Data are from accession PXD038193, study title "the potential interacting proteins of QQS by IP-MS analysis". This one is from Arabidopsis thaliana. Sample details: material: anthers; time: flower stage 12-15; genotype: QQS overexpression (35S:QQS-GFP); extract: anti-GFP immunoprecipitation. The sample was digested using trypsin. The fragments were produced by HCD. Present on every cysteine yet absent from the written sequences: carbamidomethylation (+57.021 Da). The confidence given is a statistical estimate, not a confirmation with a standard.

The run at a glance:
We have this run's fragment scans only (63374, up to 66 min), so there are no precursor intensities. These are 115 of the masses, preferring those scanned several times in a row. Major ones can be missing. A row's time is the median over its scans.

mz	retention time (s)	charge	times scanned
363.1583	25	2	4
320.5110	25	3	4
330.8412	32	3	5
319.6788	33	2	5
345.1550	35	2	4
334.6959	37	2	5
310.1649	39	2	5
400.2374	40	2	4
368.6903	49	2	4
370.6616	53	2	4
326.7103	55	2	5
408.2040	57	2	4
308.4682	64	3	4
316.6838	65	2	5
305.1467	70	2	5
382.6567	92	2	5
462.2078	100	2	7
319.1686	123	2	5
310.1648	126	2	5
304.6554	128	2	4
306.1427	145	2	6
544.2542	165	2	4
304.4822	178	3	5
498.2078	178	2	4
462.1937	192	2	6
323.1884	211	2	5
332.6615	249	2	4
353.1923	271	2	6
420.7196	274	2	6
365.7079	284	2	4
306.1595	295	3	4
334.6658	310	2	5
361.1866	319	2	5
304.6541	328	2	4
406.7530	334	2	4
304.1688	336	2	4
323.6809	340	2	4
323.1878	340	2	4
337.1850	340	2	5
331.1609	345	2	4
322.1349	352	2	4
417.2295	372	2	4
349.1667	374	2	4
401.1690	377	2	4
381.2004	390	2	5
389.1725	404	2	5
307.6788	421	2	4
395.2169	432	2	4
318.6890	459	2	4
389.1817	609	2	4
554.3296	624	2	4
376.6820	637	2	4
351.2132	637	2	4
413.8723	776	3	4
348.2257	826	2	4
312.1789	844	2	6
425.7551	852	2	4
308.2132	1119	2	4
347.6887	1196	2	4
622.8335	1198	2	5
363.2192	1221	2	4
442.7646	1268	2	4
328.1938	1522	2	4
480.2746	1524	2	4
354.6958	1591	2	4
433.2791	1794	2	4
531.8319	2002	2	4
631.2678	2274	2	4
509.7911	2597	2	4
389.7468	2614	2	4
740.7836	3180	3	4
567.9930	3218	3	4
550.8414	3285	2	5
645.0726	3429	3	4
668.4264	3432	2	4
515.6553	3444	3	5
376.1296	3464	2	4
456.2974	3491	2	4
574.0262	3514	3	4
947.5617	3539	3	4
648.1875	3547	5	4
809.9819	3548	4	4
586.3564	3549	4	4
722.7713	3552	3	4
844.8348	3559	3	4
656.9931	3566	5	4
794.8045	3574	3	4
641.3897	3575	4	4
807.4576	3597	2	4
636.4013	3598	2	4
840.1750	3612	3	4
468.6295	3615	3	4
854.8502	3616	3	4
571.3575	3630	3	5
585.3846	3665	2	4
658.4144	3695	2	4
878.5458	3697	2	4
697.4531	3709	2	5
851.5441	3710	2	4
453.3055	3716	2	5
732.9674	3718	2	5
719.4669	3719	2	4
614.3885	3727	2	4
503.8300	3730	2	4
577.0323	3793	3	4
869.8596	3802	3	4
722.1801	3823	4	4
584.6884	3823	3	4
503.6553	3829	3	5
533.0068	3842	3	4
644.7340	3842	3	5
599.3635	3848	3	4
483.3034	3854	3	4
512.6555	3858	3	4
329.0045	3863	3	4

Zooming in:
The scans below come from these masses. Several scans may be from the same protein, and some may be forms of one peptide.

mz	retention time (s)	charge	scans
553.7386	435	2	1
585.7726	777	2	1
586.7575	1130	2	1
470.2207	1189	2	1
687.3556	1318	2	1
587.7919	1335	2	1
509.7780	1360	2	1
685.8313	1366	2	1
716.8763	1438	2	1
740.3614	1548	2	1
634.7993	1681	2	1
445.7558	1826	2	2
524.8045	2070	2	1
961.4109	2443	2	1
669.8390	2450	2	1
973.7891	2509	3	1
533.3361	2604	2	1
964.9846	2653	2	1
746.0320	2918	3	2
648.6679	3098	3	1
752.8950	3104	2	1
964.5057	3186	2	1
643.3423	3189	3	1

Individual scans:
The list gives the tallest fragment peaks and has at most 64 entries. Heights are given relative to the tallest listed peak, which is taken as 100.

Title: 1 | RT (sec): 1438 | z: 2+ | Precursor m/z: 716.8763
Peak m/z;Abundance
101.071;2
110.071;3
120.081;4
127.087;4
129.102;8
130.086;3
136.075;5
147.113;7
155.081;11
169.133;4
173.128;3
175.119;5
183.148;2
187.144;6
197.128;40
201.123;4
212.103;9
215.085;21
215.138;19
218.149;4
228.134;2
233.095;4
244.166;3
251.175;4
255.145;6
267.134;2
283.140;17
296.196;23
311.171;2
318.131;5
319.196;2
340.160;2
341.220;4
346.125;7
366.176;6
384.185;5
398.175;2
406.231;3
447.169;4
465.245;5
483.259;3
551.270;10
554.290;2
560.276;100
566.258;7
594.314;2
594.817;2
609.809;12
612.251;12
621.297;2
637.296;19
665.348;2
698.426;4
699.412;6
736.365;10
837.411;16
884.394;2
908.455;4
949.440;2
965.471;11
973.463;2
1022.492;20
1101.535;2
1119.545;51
Best hit: LTVPGGATVACSTAK
Certainty: near certain
Peaks accounted for: {"y1": 147.113, "y2": 218.149, "y3": 319.196, "y4": 406.231, "y5": 566.258, "y6": 637.296, "y7": 736.365, "y8": 837.411, "y9": 908.455, "y10": 965.471, "y11": 1022.492, "y12": 1119.545, "y12²⁺": 560.276, "y13²⁺": 609.809, "b2": 215.138, "y1-H2O": 129.102, "y1-NH3": 130.086, "y2-NH3": 201.123, "y12-H2O": 1101.535, "y12-H2O²⁺": 551.270, "b2-H2O": 197.128, "b3-H2O": 296.196, "a2": 187.144, "int PG-CO": 127.087, "int PG": 155.081, "int PGG": 212.103, "int PGGA": 283.140, "int VPGG": 311.171, "int PGGAT": 384.185}

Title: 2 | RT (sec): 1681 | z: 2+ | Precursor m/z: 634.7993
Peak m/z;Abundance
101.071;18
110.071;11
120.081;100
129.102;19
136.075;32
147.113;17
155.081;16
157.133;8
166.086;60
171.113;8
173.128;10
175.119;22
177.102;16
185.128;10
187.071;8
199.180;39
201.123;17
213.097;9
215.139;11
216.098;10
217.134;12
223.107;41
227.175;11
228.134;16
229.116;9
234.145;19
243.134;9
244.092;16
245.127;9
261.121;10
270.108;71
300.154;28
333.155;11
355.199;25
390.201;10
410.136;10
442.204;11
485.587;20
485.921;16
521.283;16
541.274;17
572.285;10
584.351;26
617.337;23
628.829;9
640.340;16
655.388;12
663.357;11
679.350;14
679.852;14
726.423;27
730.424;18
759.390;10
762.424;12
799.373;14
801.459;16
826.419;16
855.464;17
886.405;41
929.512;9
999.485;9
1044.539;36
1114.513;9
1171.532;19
Best hit: PGDISYDQFAR
Certainty: near certain
Peaks accounted for: {"y1": 175.119, "y4": 521.283, "y6": 799.373, "y7": 886.405, "y8": 999.485, "y9": 1114.513, "y10": 1171.532, "b2": 155.081, "b3": 270.108, "immonium Q": 101.071, "immonium F": 120.081, "immonium Y": 136.075}

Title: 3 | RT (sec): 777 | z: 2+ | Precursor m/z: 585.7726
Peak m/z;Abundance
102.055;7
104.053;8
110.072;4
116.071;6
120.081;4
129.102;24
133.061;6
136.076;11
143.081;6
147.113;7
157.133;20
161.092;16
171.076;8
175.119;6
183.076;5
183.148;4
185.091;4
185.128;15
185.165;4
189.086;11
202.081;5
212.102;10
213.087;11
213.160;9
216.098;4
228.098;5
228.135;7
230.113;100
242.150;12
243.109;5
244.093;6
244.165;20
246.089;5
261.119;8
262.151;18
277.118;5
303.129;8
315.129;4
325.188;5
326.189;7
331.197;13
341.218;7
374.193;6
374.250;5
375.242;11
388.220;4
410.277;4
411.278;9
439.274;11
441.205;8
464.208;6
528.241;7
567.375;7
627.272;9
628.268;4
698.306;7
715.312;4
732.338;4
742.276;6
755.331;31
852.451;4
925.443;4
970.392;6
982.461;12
Best hit: TSGGLGAYSDSR
Certainty: near certain
Peaks accounted for: {"y1": 175.119, "y2": 262.151, "y4": 464.208, "y5": 627.272, "y6": 698.306, "y7": 755.331, "y9": 925.443, "y10": 982.461, "b2": 189.086, "b4": 303.129, "b2-H2O": 171.076, "b3-H2O": 228.098, "a2": 161.092, "int SGG": 202.081, "int GGL": 228.135, "int LGA": 242.150, "immonium Y": 136.076}

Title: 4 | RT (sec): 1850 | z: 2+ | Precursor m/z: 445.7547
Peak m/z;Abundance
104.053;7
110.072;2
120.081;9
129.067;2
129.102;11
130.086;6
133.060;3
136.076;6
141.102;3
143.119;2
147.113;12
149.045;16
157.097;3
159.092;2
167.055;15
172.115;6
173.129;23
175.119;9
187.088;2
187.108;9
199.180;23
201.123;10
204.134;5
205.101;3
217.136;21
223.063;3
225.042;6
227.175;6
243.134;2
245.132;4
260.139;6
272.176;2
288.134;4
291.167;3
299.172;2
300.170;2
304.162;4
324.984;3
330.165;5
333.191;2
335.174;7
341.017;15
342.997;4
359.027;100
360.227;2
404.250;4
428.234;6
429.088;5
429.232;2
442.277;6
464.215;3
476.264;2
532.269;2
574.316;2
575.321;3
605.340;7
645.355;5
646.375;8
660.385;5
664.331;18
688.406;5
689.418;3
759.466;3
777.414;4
Best hit: LLSLEMGK
Certainty: very likely
Peaks accounted for: {"y1": 147.113, "y2": 204.134, "y3": 335.174, "y4": 464.215, "y6": 664.331, "y7": 777.414, "b2": 227.175, "y1-H2O": 129.102, "y1-NH3": 130.086, "y2-NH3": 187.108, "a2": 199.180, "int SLE": 330.165, "immonium M": 104.053}

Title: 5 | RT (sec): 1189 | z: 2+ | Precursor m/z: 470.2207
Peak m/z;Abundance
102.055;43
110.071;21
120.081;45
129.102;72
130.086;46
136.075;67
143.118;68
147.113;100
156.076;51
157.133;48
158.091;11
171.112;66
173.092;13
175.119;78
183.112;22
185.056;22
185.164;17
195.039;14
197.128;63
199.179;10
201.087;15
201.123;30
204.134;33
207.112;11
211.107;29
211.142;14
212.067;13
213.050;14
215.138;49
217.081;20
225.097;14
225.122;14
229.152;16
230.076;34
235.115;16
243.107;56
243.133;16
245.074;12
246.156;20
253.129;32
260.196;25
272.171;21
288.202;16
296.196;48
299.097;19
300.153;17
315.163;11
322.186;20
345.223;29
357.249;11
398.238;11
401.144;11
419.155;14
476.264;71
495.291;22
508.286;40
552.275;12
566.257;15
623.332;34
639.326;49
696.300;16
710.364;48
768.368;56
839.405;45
Best hit: DNSFMVAR
Certainty: near certain
Peaks accounted for: {"y1": 175.119, "y2": 246.156, "y3": 345.223, "y4": 476.264, "y5": 623.332, "y6": 710.364, "b2": 230.076, "y1-NH3": 158.091, "b2-H2O": 212.067, "b2-NH3": 213.050, "b3-H2O": 299.097, "immonium F": 120.081}

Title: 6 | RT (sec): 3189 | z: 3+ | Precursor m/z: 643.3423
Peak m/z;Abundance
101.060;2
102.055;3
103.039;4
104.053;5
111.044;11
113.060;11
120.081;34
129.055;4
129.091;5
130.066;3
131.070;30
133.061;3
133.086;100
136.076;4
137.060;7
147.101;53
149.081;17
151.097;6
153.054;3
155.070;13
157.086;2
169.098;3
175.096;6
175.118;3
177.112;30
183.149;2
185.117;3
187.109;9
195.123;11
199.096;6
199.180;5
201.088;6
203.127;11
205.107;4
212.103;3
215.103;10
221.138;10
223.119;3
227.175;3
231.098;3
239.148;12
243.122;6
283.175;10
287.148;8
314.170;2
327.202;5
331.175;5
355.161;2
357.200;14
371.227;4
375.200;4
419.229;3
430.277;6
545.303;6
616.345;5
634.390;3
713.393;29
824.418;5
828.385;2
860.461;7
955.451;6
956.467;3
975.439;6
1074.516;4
Best hit: LLDDPNVGMLFPADAIAR
Certainty: toss-up
Other contenders: LLDDPNVGMIFPADAIAR (toss-up)
Peaks accounted for, taking the likeliest candidate: {"y1": 175.118, "y4": 430.277, "y5": 545.303, "y6": 616.345, "y7": 713.393, "y7²⁺": 357.200, "y8": 860.461, "b2": 227.175, "b8": 824.418, "b9": 955.451, "a2": 199.180, "int PADA": 355.161, "immonium M": 104.053, "immonium F": 120.081}

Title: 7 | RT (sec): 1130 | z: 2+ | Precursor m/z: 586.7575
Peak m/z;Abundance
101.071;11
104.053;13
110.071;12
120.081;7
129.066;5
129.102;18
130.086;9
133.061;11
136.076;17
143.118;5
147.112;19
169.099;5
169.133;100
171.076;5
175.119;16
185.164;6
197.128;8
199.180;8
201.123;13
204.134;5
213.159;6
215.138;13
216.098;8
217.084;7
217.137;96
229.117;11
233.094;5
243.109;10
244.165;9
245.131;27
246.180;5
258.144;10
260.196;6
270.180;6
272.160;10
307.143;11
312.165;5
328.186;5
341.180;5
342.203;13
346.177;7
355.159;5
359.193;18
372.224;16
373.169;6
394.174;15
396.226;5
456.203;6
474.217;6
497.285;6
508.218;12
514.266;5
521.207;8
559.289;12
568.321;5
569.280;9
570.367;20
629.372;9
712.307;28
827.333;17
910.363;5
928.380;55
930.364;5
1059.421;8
Best hit: LMTDGFNSCK
Certainty: near certain
Peaks accounted for: {"y1": 147.112, "y2": 307.143, "y3": 394.174, "y4": 508.218, "y6": 712.307, "y7": 827.333, "y8": 928.380, "y9": 1059.421, "b2": 245.131, "b3": 346.177, "y1-H2O": 129.102, "y1-NH3": 130.086, "y8-H2O": 910.363, "y9-H2O²⁺": 521.207, "a2": 217.137, "immonium M": 104.053, "immonium F": 120.081}

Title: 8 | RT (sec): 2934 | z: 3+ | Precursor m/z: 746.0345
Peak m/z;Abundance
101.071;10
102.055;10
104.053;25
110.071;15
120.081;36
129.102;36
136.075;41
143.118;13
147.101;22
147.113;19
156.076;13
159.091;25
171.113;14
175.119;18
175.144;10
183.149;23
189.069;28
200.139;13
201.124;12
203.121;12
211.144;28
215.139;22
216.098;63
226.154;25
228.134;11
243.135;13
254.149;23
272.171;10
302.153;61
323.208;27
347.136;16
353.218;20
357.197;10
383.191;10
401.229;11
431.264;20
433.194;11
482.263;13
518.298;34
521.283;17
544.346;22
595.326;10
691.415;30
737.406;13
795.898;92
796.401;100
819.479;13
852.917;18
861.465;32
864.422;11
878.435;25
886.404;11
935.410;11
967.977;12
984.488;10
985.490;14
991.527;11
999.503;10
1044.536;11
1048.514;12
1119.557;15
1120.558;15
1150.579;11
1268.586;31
Relative to scan 2, the neutral mass is about 967.50 Da heavier. Shared peaks include that scan's y1, y4 and y7.
Best hit: MGLMVNPPKPGDISYDQFAR
Certainty: near certain
Peaks accounted for: {"y1": 175.119, "y4": 521.283, "y7": 886.404, "y11": 1268.586, "y14²⁺": 795.898, "y15²⁺": 852.917, "y17²⁺": 967.977, "b2": 189.069, "b3": 302.153, "b4": 433.194, "int PPK": 323.208, "int PGDI": 383.191, "immonium Q": 101.071, "immonium M": 104.053, "immonium F": 120.081, "immonium Y": 136.075, "y14²⁺+i": 796.401}

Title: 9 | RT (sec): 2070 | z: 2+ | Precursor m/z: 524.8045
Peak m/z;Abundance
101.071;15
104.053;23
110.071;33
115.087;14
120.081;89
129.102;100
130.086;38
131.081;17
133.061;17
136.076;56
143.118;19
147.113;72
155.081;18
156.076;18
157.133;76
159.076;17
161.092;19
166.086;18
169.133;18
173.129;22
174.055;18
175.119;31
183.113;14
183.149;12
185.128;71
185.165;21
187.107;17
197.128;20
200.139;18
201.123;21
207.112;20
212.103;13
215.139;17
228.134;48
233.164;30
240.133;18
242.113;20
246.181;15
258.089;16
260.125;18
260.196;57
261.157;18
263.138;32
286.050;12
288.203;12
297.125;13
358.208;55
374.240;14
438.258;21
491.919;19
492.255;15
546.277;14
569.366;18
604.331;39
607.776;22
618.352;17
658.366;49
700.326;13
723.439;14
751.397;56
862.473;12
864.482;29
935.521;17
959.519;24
Best hit: LAIFTEGAVK
Certainty: near certain
Peaks accounted for: {"y1": 147.113, "y2": 246.181, "y4": 374.240, "y6": 604.331, "y7": 751.397, "y8": 864.482, "y9": 935.521, "b2": 185.128, "y1-H2O": 129.102, "y1-NH3": 130.086, "a2": 157.133, "int GAV": 228.134, "immonium F": 120.081}

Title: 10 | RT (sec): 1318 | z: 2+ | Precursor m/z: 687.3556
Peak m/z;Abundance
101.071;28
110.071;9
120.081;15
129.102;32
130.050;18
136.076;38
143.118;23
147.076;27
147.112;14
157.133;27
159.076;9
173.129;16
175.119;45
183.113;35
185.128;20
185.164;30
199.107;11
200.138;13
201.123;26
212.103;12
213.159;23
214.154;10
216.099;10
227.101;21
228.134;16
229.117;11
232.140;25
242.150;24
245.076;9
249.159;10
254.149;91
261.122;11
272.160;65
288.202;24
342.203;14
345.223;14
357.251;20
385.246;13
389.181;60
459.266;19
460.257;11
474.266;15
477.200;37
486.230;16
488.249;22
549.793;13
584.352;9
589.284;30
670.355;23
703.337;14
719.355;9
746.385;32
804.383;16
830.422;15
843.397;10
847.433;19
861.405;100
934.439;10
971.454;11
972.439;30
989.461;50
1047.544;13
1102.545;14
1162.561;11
Best hit: LSALQGTNDEIGR
Certainty: near certain
Peaks accounted for: {"y1": 175.119, "y2": 232.140, "y3": 345.223, "y4": 474.266, "y6": 703.337, "y7": 804.383, "y8": 861.405, "y9": 989.461, "y10": 1102.545, "b2": 201.123, "b3": 272.160, "b4": 385.246, "y8-H2O": 843.397, "y9-H2O": 971.454, "y9-NH3": 972.439, "y9-H2O²⁺": 486.230, "b2-H2O": 183.113, "b3-H2O": 254.149, "a2": 173.129, "a4": 357.251, "int AL-CO": 157.133, "int SA": 159.076, "int AL": 185.128, "int LQ-CO": 214.154, "int TN": 216.099, "int LQ": 242.150, "int DE": 245.076, "immonium Q": 101.071}

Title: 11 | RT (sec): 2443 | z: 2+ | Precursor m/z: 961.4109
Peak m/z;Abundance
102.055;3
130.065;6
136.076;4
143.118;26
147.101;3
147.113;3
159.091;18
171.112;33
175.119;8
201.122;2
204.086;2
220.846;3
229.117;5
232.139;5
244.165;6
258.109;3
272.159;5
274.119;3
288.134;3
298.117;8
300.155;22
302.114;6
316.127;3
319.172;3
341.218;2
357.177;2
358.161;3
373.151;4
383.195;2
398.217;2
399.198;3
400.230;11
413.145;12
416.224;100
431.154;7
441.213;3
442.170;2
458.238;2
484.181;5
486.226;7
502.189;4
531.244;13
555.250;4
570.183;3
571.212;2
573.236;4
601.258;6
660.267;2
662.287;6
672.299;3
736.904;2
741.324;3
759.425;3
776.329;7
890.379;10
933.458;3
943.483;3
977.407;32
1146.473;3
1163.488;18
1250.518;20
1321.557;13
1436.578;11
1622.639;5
Best hit: AVEWDASWSNNMDPSGR
Certainty: near certain
Peaks accounted for: {"y1": 175.119, "y2": 232.139, "y3": 319.172, "y4": 416.224, "y5": 531.244, "y6": 662.287, "y7": 776.329, "y8": 890.379, "y9": 977.407, "y10": 1163.488, "y11": 1250.518, "y12": 1321.557, "y13": 1436.578, "b2": 171.112, "b3": 300.155, "b5": 601.258, "b6": 672.299, "b10": 1146.473, "y4-H2O": 398.217, "y4-NH3": 399.198, "y10-H2O²⁺": 573.236, "b7-H2O": 741.324, "a2": 143.118, "a3": 272.159, "int VE-CO": 201.122, "int VE": 229.117, "int SW": 274.119, "int EW-CO": 288.134, "int EW-H2O": 298.117, "int WD": 302.114, "int EW": 316.127, "int WDA": 373.151, "int EWD-H2O": 413.145, "int EWD": 431.154, "int EWDA": 502.189, "immonium E": 102.055, "immonium W": 159.091}

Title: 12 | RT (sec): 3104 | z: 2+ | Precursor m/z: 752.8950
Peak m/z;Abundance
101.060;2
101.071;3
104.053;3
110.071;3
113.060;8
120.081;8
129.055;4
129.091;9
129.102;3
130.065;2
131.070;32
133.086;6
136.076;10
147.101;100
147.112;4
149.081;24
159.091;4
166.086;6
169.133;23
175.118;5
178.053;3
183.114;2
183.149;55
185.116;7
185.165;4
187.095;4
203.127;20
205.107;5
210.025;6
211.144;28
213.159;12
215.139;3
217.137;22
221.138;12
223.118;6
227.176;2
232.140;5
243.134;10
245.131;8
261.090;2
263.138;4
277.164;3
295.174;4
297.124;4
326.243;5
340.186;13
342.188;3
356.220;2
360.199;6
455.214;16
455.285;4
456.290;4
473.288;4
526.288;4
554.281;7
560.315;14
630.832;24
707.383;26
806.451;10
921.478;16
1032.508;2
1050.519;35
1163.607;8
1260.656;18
Best hit: LMPIEDVFSIQGR
Certainty: near certain
Peaks accounted for: {"y1": 175.118, "y2": 232.140, "y3": 360.199, "y5": 560.315, "y6": 707.383, "y7": 806.451, "y8": 921.478, "y9": 1050.519, "y10": 1163.607, "y11": 1260.656, "y11²⁺": 630.832, "b2": 245.131, "b3": 342.188, "b9": 1032.508, "a2": 217.137, "int PIE": 340.186, "int PIED": 455.214, "int PIEDV": 554.281, "immonium Q": 101.071, "immonium M": 104.053, "immonium F": 120.081}

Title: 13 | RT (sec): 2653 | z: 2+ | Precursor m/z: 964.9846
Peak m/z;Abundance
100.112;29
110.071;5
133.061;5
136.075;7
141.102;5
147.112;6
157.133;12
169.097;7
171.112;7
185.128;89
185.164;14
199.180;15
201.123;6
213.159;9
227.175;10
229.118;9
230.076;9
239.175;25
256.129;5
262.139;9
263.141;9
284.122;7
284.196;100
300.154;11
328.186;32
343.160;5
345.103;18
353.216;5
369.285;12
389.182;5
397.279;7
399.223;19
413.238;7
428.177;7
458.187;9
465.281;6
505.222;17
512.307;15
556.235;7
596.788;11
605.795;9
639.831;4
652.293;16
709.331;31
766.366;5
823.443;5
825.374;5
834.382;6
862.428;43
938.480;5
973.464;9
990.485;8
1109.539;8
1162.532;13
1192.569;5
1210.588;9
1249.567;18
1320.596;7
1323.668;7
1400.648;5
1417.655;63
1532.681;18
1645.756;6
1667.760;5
Best hit: LAVIDPASGDQPLFNEDK
Certainty: near certain
Peaks accounted for: {"y1": 147.112, "y2": 262.139, "y4": 505.222, "y5": 652.293, "y7": 862.428, "y8": 990.485, "y10": 1162.532, "y11": 1249.567, "y12": 1320.596, "y13": 1417.655, "y13²⁺": 709.331, "y14": 1532.681, "y15": 1645.756, "b2": 185.128, "b3": 284.196, "b4": 397.279, "b5": 512.307, "y8-NH3": 973.464, "a2": 157.133, "a4": 369.285, "int PA-CO": 141.102, "int PA": 169.097, "int AV": 171.112, "int VI-CO": 185.164, "int ID-CO": 201.123, "int VI": 213.159, "int ID": 229.118, "int PAS": 256.129, "int DPA": 284.122, "int VID": 328.186, "int AVID": 399.223, "int PASGD": 428.177, "int PASGDQ": 556.235}

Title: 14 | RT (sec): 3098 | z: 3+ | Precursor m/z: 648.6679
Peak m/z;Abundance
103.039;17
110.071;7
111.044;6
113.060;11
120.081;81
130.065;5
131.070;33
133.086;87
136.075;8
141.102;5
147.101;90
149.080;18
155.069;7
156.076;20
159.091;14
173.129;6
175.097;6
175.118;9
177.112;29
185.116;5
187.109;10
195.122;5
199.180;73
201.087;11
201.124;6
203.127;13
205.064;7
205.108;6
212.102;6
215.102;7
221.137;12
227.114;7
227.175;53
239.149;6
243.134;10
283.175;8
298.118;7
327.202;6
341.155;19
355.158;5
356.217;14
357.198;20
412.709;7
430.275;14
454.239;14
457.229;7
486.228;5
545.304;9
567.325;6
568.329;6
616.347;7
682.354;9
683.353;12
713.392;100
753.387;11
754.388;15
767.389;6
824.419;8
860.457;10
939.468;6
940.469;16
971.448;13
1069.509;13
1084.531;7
Best hit: LLDDPNVGM[Oxidation]LFPADAIAR
Certainty: toss-up
Other contenders: LLDDPNVGM[Oxidation]IFPADAIAR (toss-up)
Peaks accounted for, taking the likeliest candidate: {"y1": 175.118, "y4": 430.275, "y5": 545.304, "y6": 616.347, "y7": 713.392, "y7²⁺": 357.198, "y8": 860.457, "b2": 227.175, "b4": 457.229, "b7": 767.389, "b8": 824.419, "b9": 971.448, "b10": 1084.531, "a2": 199.180, "int PADA": 355.158, "immonium F": 120.081}

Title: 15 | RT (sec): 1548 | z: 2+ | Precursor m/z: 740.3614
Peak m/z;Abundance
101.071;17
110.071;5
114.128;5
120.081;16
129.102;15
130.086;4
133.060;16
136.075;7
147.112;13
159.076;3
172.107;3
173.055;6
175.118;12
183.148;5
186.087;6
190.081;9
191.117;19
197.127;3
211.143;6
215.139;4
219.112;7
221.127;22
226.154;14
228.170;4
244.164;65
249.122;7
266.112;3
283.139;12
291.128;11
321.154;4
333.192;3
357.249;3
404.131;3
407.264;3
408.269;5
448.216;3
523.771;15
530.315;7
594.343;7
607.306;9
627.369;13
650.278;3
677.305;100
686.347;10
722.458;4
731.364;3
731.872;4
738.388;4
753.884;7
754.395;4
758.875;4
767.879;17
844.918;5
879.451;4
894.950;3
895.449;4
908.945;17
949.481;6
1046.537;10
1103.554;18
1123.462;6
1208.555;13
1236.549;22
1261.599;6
Best hit: AFDDEERPYLPK
Certainty: very likely
Peaks accounted for: {"y1": 147.112, "y2": 244.164, "y3": 357.249, "y10": 1261.599, "b2": 219.112, "b9": 1123.462, "b10": 1236.549, "y1-H2O": 129.102, "y1-NH3": 130.086, "y2-H2O": 226.154, "a2": 191.117, "a10": 1208.555, "immonium F": 120.081, "immonium Y": 136.075}

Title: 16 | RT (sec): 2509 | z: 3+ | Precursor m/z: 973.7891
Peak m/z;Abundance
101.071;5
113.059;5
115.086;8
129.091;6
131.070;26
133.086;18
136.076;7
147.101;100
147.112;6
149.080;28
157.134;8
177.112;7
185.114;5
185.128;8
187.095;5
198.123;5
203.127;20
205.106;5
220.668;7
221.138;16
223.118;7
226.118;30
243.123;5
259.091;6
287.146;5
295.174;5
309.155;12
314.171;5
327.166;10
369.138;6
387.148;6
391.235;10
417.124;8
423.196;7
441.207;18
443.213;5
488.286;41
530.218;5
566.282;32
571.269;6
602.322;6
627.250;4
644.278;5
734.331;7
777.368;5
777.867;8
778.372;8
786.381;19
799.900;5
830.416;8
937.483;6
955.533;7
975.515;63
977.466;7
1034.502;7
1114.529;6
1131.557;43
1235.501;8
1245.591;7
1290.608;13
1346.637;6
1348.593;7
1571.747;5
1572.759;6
Best hit: ALEEQYGGEEELPQTNPGFNNNPPFK
Certainty: near certain
Peaks accounted for: {"y1": 147.112, "y3": 391.235, "y4": 488.286, "y5": 602.322, "y7": 830.416, "y8": 977.466, "y9": 1034.502, "y10": 1131.557, "y10²⁺": 566.282, "y11": 1245.591, "y12": 1346.637, "y14": 1571.747, "y14²⁺": 786.381, "b2": 185.128, "b3": 314.171, "b4": 443.213, "b5": 571.269, "b6": 734.331, "b11": 1235.501, "b12": 1348.593, "y10-NH3": 1114.529, "y14-H2O²⁺": 777.368, "y14-NH3²⁺": 777.867, "a2": 157.134, "int NPP": 309.155, "int PQT": 327.166, "int EEQ-H2O": 369.138, "int EEQ": 387.148, "int NNPP": 423.196, "int PQTN": 441.207, "int PGFNNN": 644.278, "immonium Q": 101.071, "immonium Y": 136.076, "y14-NH3²⁺+i": 778.372, "y14+i": 1572.759}

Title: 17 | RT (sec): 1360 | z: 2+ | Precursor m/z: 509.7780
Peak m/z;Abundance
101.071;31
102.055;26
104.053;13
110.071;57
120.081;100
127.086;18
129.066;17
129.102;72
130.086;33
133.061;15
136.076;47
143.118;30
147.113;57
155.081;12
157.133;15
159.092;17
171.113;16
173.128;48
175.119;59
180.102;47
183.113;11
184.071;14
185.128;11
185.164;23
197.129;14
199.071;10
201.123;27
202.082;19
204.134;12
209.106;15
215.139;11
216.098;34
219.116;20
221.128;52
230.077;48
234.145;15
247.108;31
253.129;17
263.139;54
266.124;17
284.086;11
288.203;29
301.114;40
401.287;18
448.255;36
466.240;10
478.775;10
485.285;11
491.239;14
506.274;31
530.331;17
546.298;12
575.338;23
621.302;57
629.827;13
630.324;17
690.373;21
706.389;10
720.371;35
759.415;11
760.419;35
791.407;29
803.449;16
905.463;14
Best hit: TNLDLESVK
Certainty: very likely
Peaks accounted for: {"y1": 147.113, "y5": 575.338, "y7": 803.449, "b2": 216.098, "y1-H2O": 129.102, "y1-NH3": 130.086, "b2-NH3": 199.071, "immonium E": 102.055}
Probable co-eluting peptide: NDAVDSMLR, 2+, precursor 510.74. Ions: y1 175.119, b2 230.077, y2 288.203, b3 301.114, y4 506.274, y5 621.302, y6 720.371, y7 791.407

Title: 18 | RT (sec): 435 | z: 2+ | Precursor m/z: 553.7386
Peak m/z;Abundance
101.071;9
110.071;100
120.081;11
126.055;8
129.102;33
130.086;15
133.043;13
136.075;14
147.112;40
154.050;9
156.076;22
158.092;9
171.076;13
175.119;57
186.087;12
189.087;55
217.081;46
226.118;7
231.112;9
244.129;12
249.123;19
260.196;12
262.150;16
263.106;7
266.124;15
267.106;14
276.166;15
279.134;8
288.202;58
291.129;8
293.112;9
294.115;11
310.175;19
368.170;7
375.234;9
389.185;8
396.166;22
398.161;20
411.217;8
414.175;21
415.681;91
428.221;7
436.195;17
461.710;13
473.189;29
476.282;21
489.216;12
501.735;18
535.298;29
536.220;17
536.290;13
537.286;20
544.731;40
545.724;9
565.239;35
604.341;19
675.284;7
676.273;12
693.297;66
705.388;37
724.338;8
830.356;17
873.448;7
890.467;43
Best hit: EFHQETCR
Certainty: near certain
Peaks accounted for: {"y1": 175.119, "y3": 436.195, "y4": 565.239, "y5": 693.297, "y6": 830.356, "y6²⁺": 415.681, "y7²⁺": 489.216, "b3": 414.175, "y1-NH3": 158.092, "y5-H2O": 675.284, "y5-NH3": 676.273, "b3-H2O": 396.166, "b4-NH3²⁺": 263.106, "a2": 249.123, "precursor-H2O²⁺": 544.731, "immonium Q": 101.071, "immonium H": 110.071, "immonium F": 120.081, "immonium C(cam)": 133.043}

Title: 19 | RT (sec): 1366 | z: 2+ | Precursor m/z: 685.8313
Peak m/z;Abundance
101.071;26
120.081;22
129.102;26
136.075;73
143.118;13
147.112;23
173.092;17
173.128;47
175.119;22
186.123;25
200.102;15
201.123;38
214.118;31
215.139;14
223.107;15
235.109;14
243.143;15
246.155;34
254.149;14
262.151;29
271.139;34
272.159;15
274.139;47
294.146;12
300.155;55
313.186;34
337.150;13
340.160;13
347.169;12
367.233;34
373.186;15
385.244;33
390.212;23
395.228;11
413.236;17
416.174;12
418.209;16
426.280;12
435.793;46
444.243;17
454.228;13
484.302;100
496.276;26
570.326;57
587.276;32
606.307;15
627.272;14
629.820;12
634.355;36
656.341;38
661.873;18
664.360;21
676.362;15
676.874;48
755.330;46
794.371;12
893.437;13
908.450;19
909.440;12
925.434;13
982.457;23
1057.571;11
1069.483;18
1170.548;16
Against scan 3, the neutral mass is about 200.12 Da heavier. Shared peaks include scan 3's y1, y2, y5, y7, y9 and y10.
Best hit: SLTSGGLGAYSDSR
Certainty: near certain
Peaks accounted for: {"y1": 175.119, "y2": 262.151, "y5": 627.272, "y7": 755.330, "y9": 925.434, "y10": 982.457, "y11": 1069.483, "b2": 201.123, "a2": 173.128, "immonium Y": 136.075}

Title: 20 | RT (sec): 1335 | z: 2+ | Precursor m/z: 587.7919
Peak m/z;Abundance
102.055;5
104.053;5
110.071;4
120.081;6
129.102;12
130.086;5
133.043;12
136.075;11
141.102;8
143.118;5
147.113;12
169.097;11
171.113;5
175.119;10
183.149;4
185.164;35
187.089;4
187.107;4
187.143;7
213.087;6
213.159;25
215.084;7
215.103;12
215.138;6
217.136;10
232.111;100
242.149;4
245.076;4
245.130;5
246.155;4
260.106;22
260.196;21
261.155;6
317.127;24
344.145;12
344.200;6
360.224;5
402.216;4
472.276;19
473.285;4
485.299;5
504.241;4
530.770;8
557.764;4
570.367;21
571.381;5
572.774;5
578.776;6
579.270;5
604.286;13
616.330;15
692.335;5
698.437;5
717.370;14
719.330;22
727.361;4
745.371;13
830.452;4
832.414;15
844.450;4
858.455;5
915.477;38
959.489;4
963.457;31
Best hit: CVGLEGSPDLK
Certainty: near certain
Peaks accounted for: {"y1": 147.113, "y2": 260.196, "y4": 472.276, "y6": 616.330, "y7": 745.371, "y8": 858.455, "y9": 915.477, "b2": 260.106, "b3": 317.127, "y1-H2O": 129.102, "y1-NH3": 130.086, "y7-H2O": 727.361, "a1": 133.043, "a2": 232.111, "int GL-CO": 143.118, "int GL": 171.113, "int PD": 213.087, "immonium E": 102.055}

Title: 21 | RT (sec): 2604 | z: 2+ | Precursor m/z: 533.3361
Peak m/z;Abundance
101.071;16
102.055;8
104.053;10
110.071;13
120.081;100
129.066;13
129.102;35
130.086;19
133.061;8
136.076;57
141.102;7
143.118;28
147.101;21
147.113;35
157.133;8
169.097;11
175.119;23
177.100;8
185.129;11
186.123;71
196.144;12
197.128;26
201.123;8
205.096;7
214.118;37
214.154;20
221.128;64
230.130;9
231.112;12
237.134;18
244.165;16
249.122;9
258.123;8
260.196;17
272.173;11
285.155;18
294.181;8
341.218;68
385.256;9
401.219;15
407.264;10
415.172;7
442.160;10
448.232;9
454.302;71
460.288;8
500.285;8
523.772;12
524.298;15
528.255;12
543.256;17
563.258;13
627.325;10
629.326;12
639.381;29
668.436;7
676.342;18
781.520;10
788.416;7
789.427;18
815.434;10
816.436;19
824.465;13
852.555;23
Best hit: NVALTIPPLK
Certainty: near certain
Peaks accounted for: {"y1": 147.113, "y2": 260.196, "y4": 454.302, "y6": 668.436, "y7": 781.520, "y8": 852.555, "b2": 214.118, "b3": 285.155, "y1-H2O": 129.102, "y1-NH3": 130.086, "a2": 186.123}
Probable co-eluting peptide: HNYLVMDVEDIPR, 3+, precursor 534.26. Ions: y1 175.119, y2 272.173, y3 385.256, b3 415.172, y4 500.285, b4 528.255, b5 627.325, y5 629.326

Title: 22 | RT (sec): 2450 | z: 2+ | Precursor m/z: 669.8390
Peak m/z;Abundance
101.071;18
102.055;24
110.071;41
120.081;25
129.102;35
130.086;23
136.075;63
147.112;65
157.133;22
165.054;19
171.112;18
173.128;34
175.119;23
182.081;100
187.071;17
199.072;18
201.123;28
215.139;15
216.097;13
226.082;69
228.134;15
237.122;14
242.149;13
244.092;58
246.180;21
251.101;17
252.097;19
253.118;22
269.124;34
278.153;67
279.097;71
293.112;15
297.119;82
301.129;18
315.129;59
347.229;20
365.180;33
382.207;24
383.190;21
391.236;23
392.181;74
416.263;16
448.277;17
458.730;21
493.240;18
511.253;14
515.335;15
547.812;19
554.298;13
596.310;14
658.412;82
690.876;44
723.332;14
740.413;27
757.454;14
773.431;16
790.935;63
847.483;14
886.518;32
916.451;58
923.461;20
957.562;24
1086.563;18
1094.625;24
Best hit: HYLSLTSGGLGAY
Certainty: toss-up
Peaks accounted for: {"y1": 182.081, "y2": 253.118, "b2": 301.129, "b9": 916.451, "b9²⁺": 458.730, "b11": 1086.563, "immonium H": 110.071, "immonium Y": 136.075}

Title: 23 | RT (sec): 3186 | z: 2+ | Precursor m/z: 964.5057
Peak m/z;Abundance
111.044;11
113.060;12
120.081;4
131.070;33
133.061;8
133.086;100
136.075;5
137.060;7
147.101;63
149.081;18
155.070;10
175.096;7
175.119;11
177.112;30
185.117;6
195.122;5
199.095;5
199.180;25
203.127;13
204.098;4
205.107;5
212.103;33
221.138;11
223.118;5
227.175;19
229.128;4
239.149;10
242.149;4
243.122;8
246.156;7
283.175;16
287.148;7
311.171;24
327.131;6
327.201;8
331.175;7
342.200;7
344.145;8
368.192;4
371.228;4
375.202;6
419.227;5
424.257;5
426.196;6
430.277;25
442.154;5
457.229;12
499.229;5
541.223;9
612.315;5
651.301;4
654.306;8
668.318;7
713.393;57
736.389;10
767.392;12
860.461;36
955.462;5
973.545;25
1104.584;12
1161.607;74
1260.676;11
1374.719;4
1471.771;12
Best hit: LLDDPNVGMLFPADAIAR
Certainty: toss-up
Other contenders: LLDDPNVGMIFPADAIAR (toss-up)
Peaks accounted for, taking the likeliest candidate: {"y1": 175.119, "y2": 246.156, "y4": 430.277, "y7": 713.393, "y8": 860.461, "y9": 973.545, "y10": 1104.584, "y11": 1161.607, "y12": 1260.676, "y13": 1374.719, "y14": 1471.771, "y14²⁺": 736.389, "b2": 227.175, "b3": 342.200, "b4": 457.229, "b6": 668.318, "b7": 767.392, "b9": 955.462, "y2-NH3": 229.128, "b6-NH3": 651.301, "a2": 199.180, "int PN": 212.103, "int PNV": 311.171, "int DPN": 327.131, "int LDD": 344.145, "int PNVG": 368.192, "int DPNV": 426.196, "int DDPN": 442.154, "int PNVGM": 499.229, "int PNVGML": 612.315, "immonium F": 120.081}

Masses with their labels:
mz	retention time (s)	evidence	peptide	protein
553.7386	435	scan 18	EFHQETCR	ASN1
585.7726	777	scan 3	TSGGLGAYSDSR	GGAT1 (or a close relative)
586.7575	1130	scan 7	LMTDGFNSCK	GGAT1
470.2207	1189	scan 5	DNSFMVAR	ASN1
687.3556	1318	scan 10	LSALQGTNDEIGR	TUFA
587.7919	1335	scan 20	CVGLEGSPDLK	ASN1
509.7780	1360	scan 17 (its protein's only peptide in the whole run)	TNLDLESVK	RPT5B (rests on one peptide)
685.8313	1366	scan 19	SLTSGGLGAYSDSR	GGAT1 (or a close relative)
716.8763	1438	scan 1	LTVPGGATVACSTAK	ASN1
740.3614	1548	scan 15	AFDDEERPYLPK	ASN1 (or a close relative)
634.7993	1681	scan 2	PGDISYDQFAR	GGAT1
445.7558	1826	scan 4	LLSLEMGK	ALDH7B4
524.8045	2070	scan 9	LAIFTEGAVK	BXL1
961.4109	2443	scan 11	AVEWDASWSNNMDPSGR	ASN1
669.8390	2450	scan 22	HYLSLTSGGLGAY (uncertain)	GGAT1 (or a close relative), if the peptide is right
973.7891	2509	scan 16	ALEEQYGGEEELPQTNPGFNNNPPFK	UBP12
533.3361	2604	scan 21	NVALTIPPLK	ASN1
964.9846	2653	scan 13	LAVIDPASGDQPLFNEDK	ASN1
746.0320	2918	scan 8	MGLMVNPPKPGDISYDQFAR	GGAT1
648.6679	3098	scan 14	LLDDPNVGM[Oxidation]LFPADAIAR (I or L uncertain)	GGAT1 (or a close relative)
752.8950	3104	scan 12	LMPIEDVFSIQGR	TUFA
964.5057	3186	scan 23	LLDDPNVGMLFPADAIAR (I or L uncertain)	GGAT1 (or a close relative)
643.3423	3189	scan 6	LLDDPNVGMLFPADAIAR (I or L uncertain)	GGAT1 (or a close relative)

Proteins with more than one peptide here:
- Scans 1, 5, 11, 13, 15, 18, 20 and 21: 8 peptides of Asparagine synthetase [glutamine-hydrolyzing] 1 (ASN1, P49078). These scans cover residues 51-68, 130-137, 266-276, 363-370, 432-443, 513-544 and 558-567 of its 584 residues. 1 of the peptides could also come from a close relative.
- Scans 2, 3, 6, 7, 8, 14, 19 and 23: 6 peptides of Glutamate--glyoxylate aminotransferase 1 (GGAT1, Q9LR30). These scans cover residues 71-88, 94-107, 335-354 and 369-378 of its 481 residues. 3 of the peptides could also come from a close relative. Scan 22 may belong here too.
- Scans 10 and 12: 2 peptides of Elongation factor Tu, mitochondrial (TUFA, Q9ZT91). These scans cover residues 231-243 and 269-281 of its 454 residues.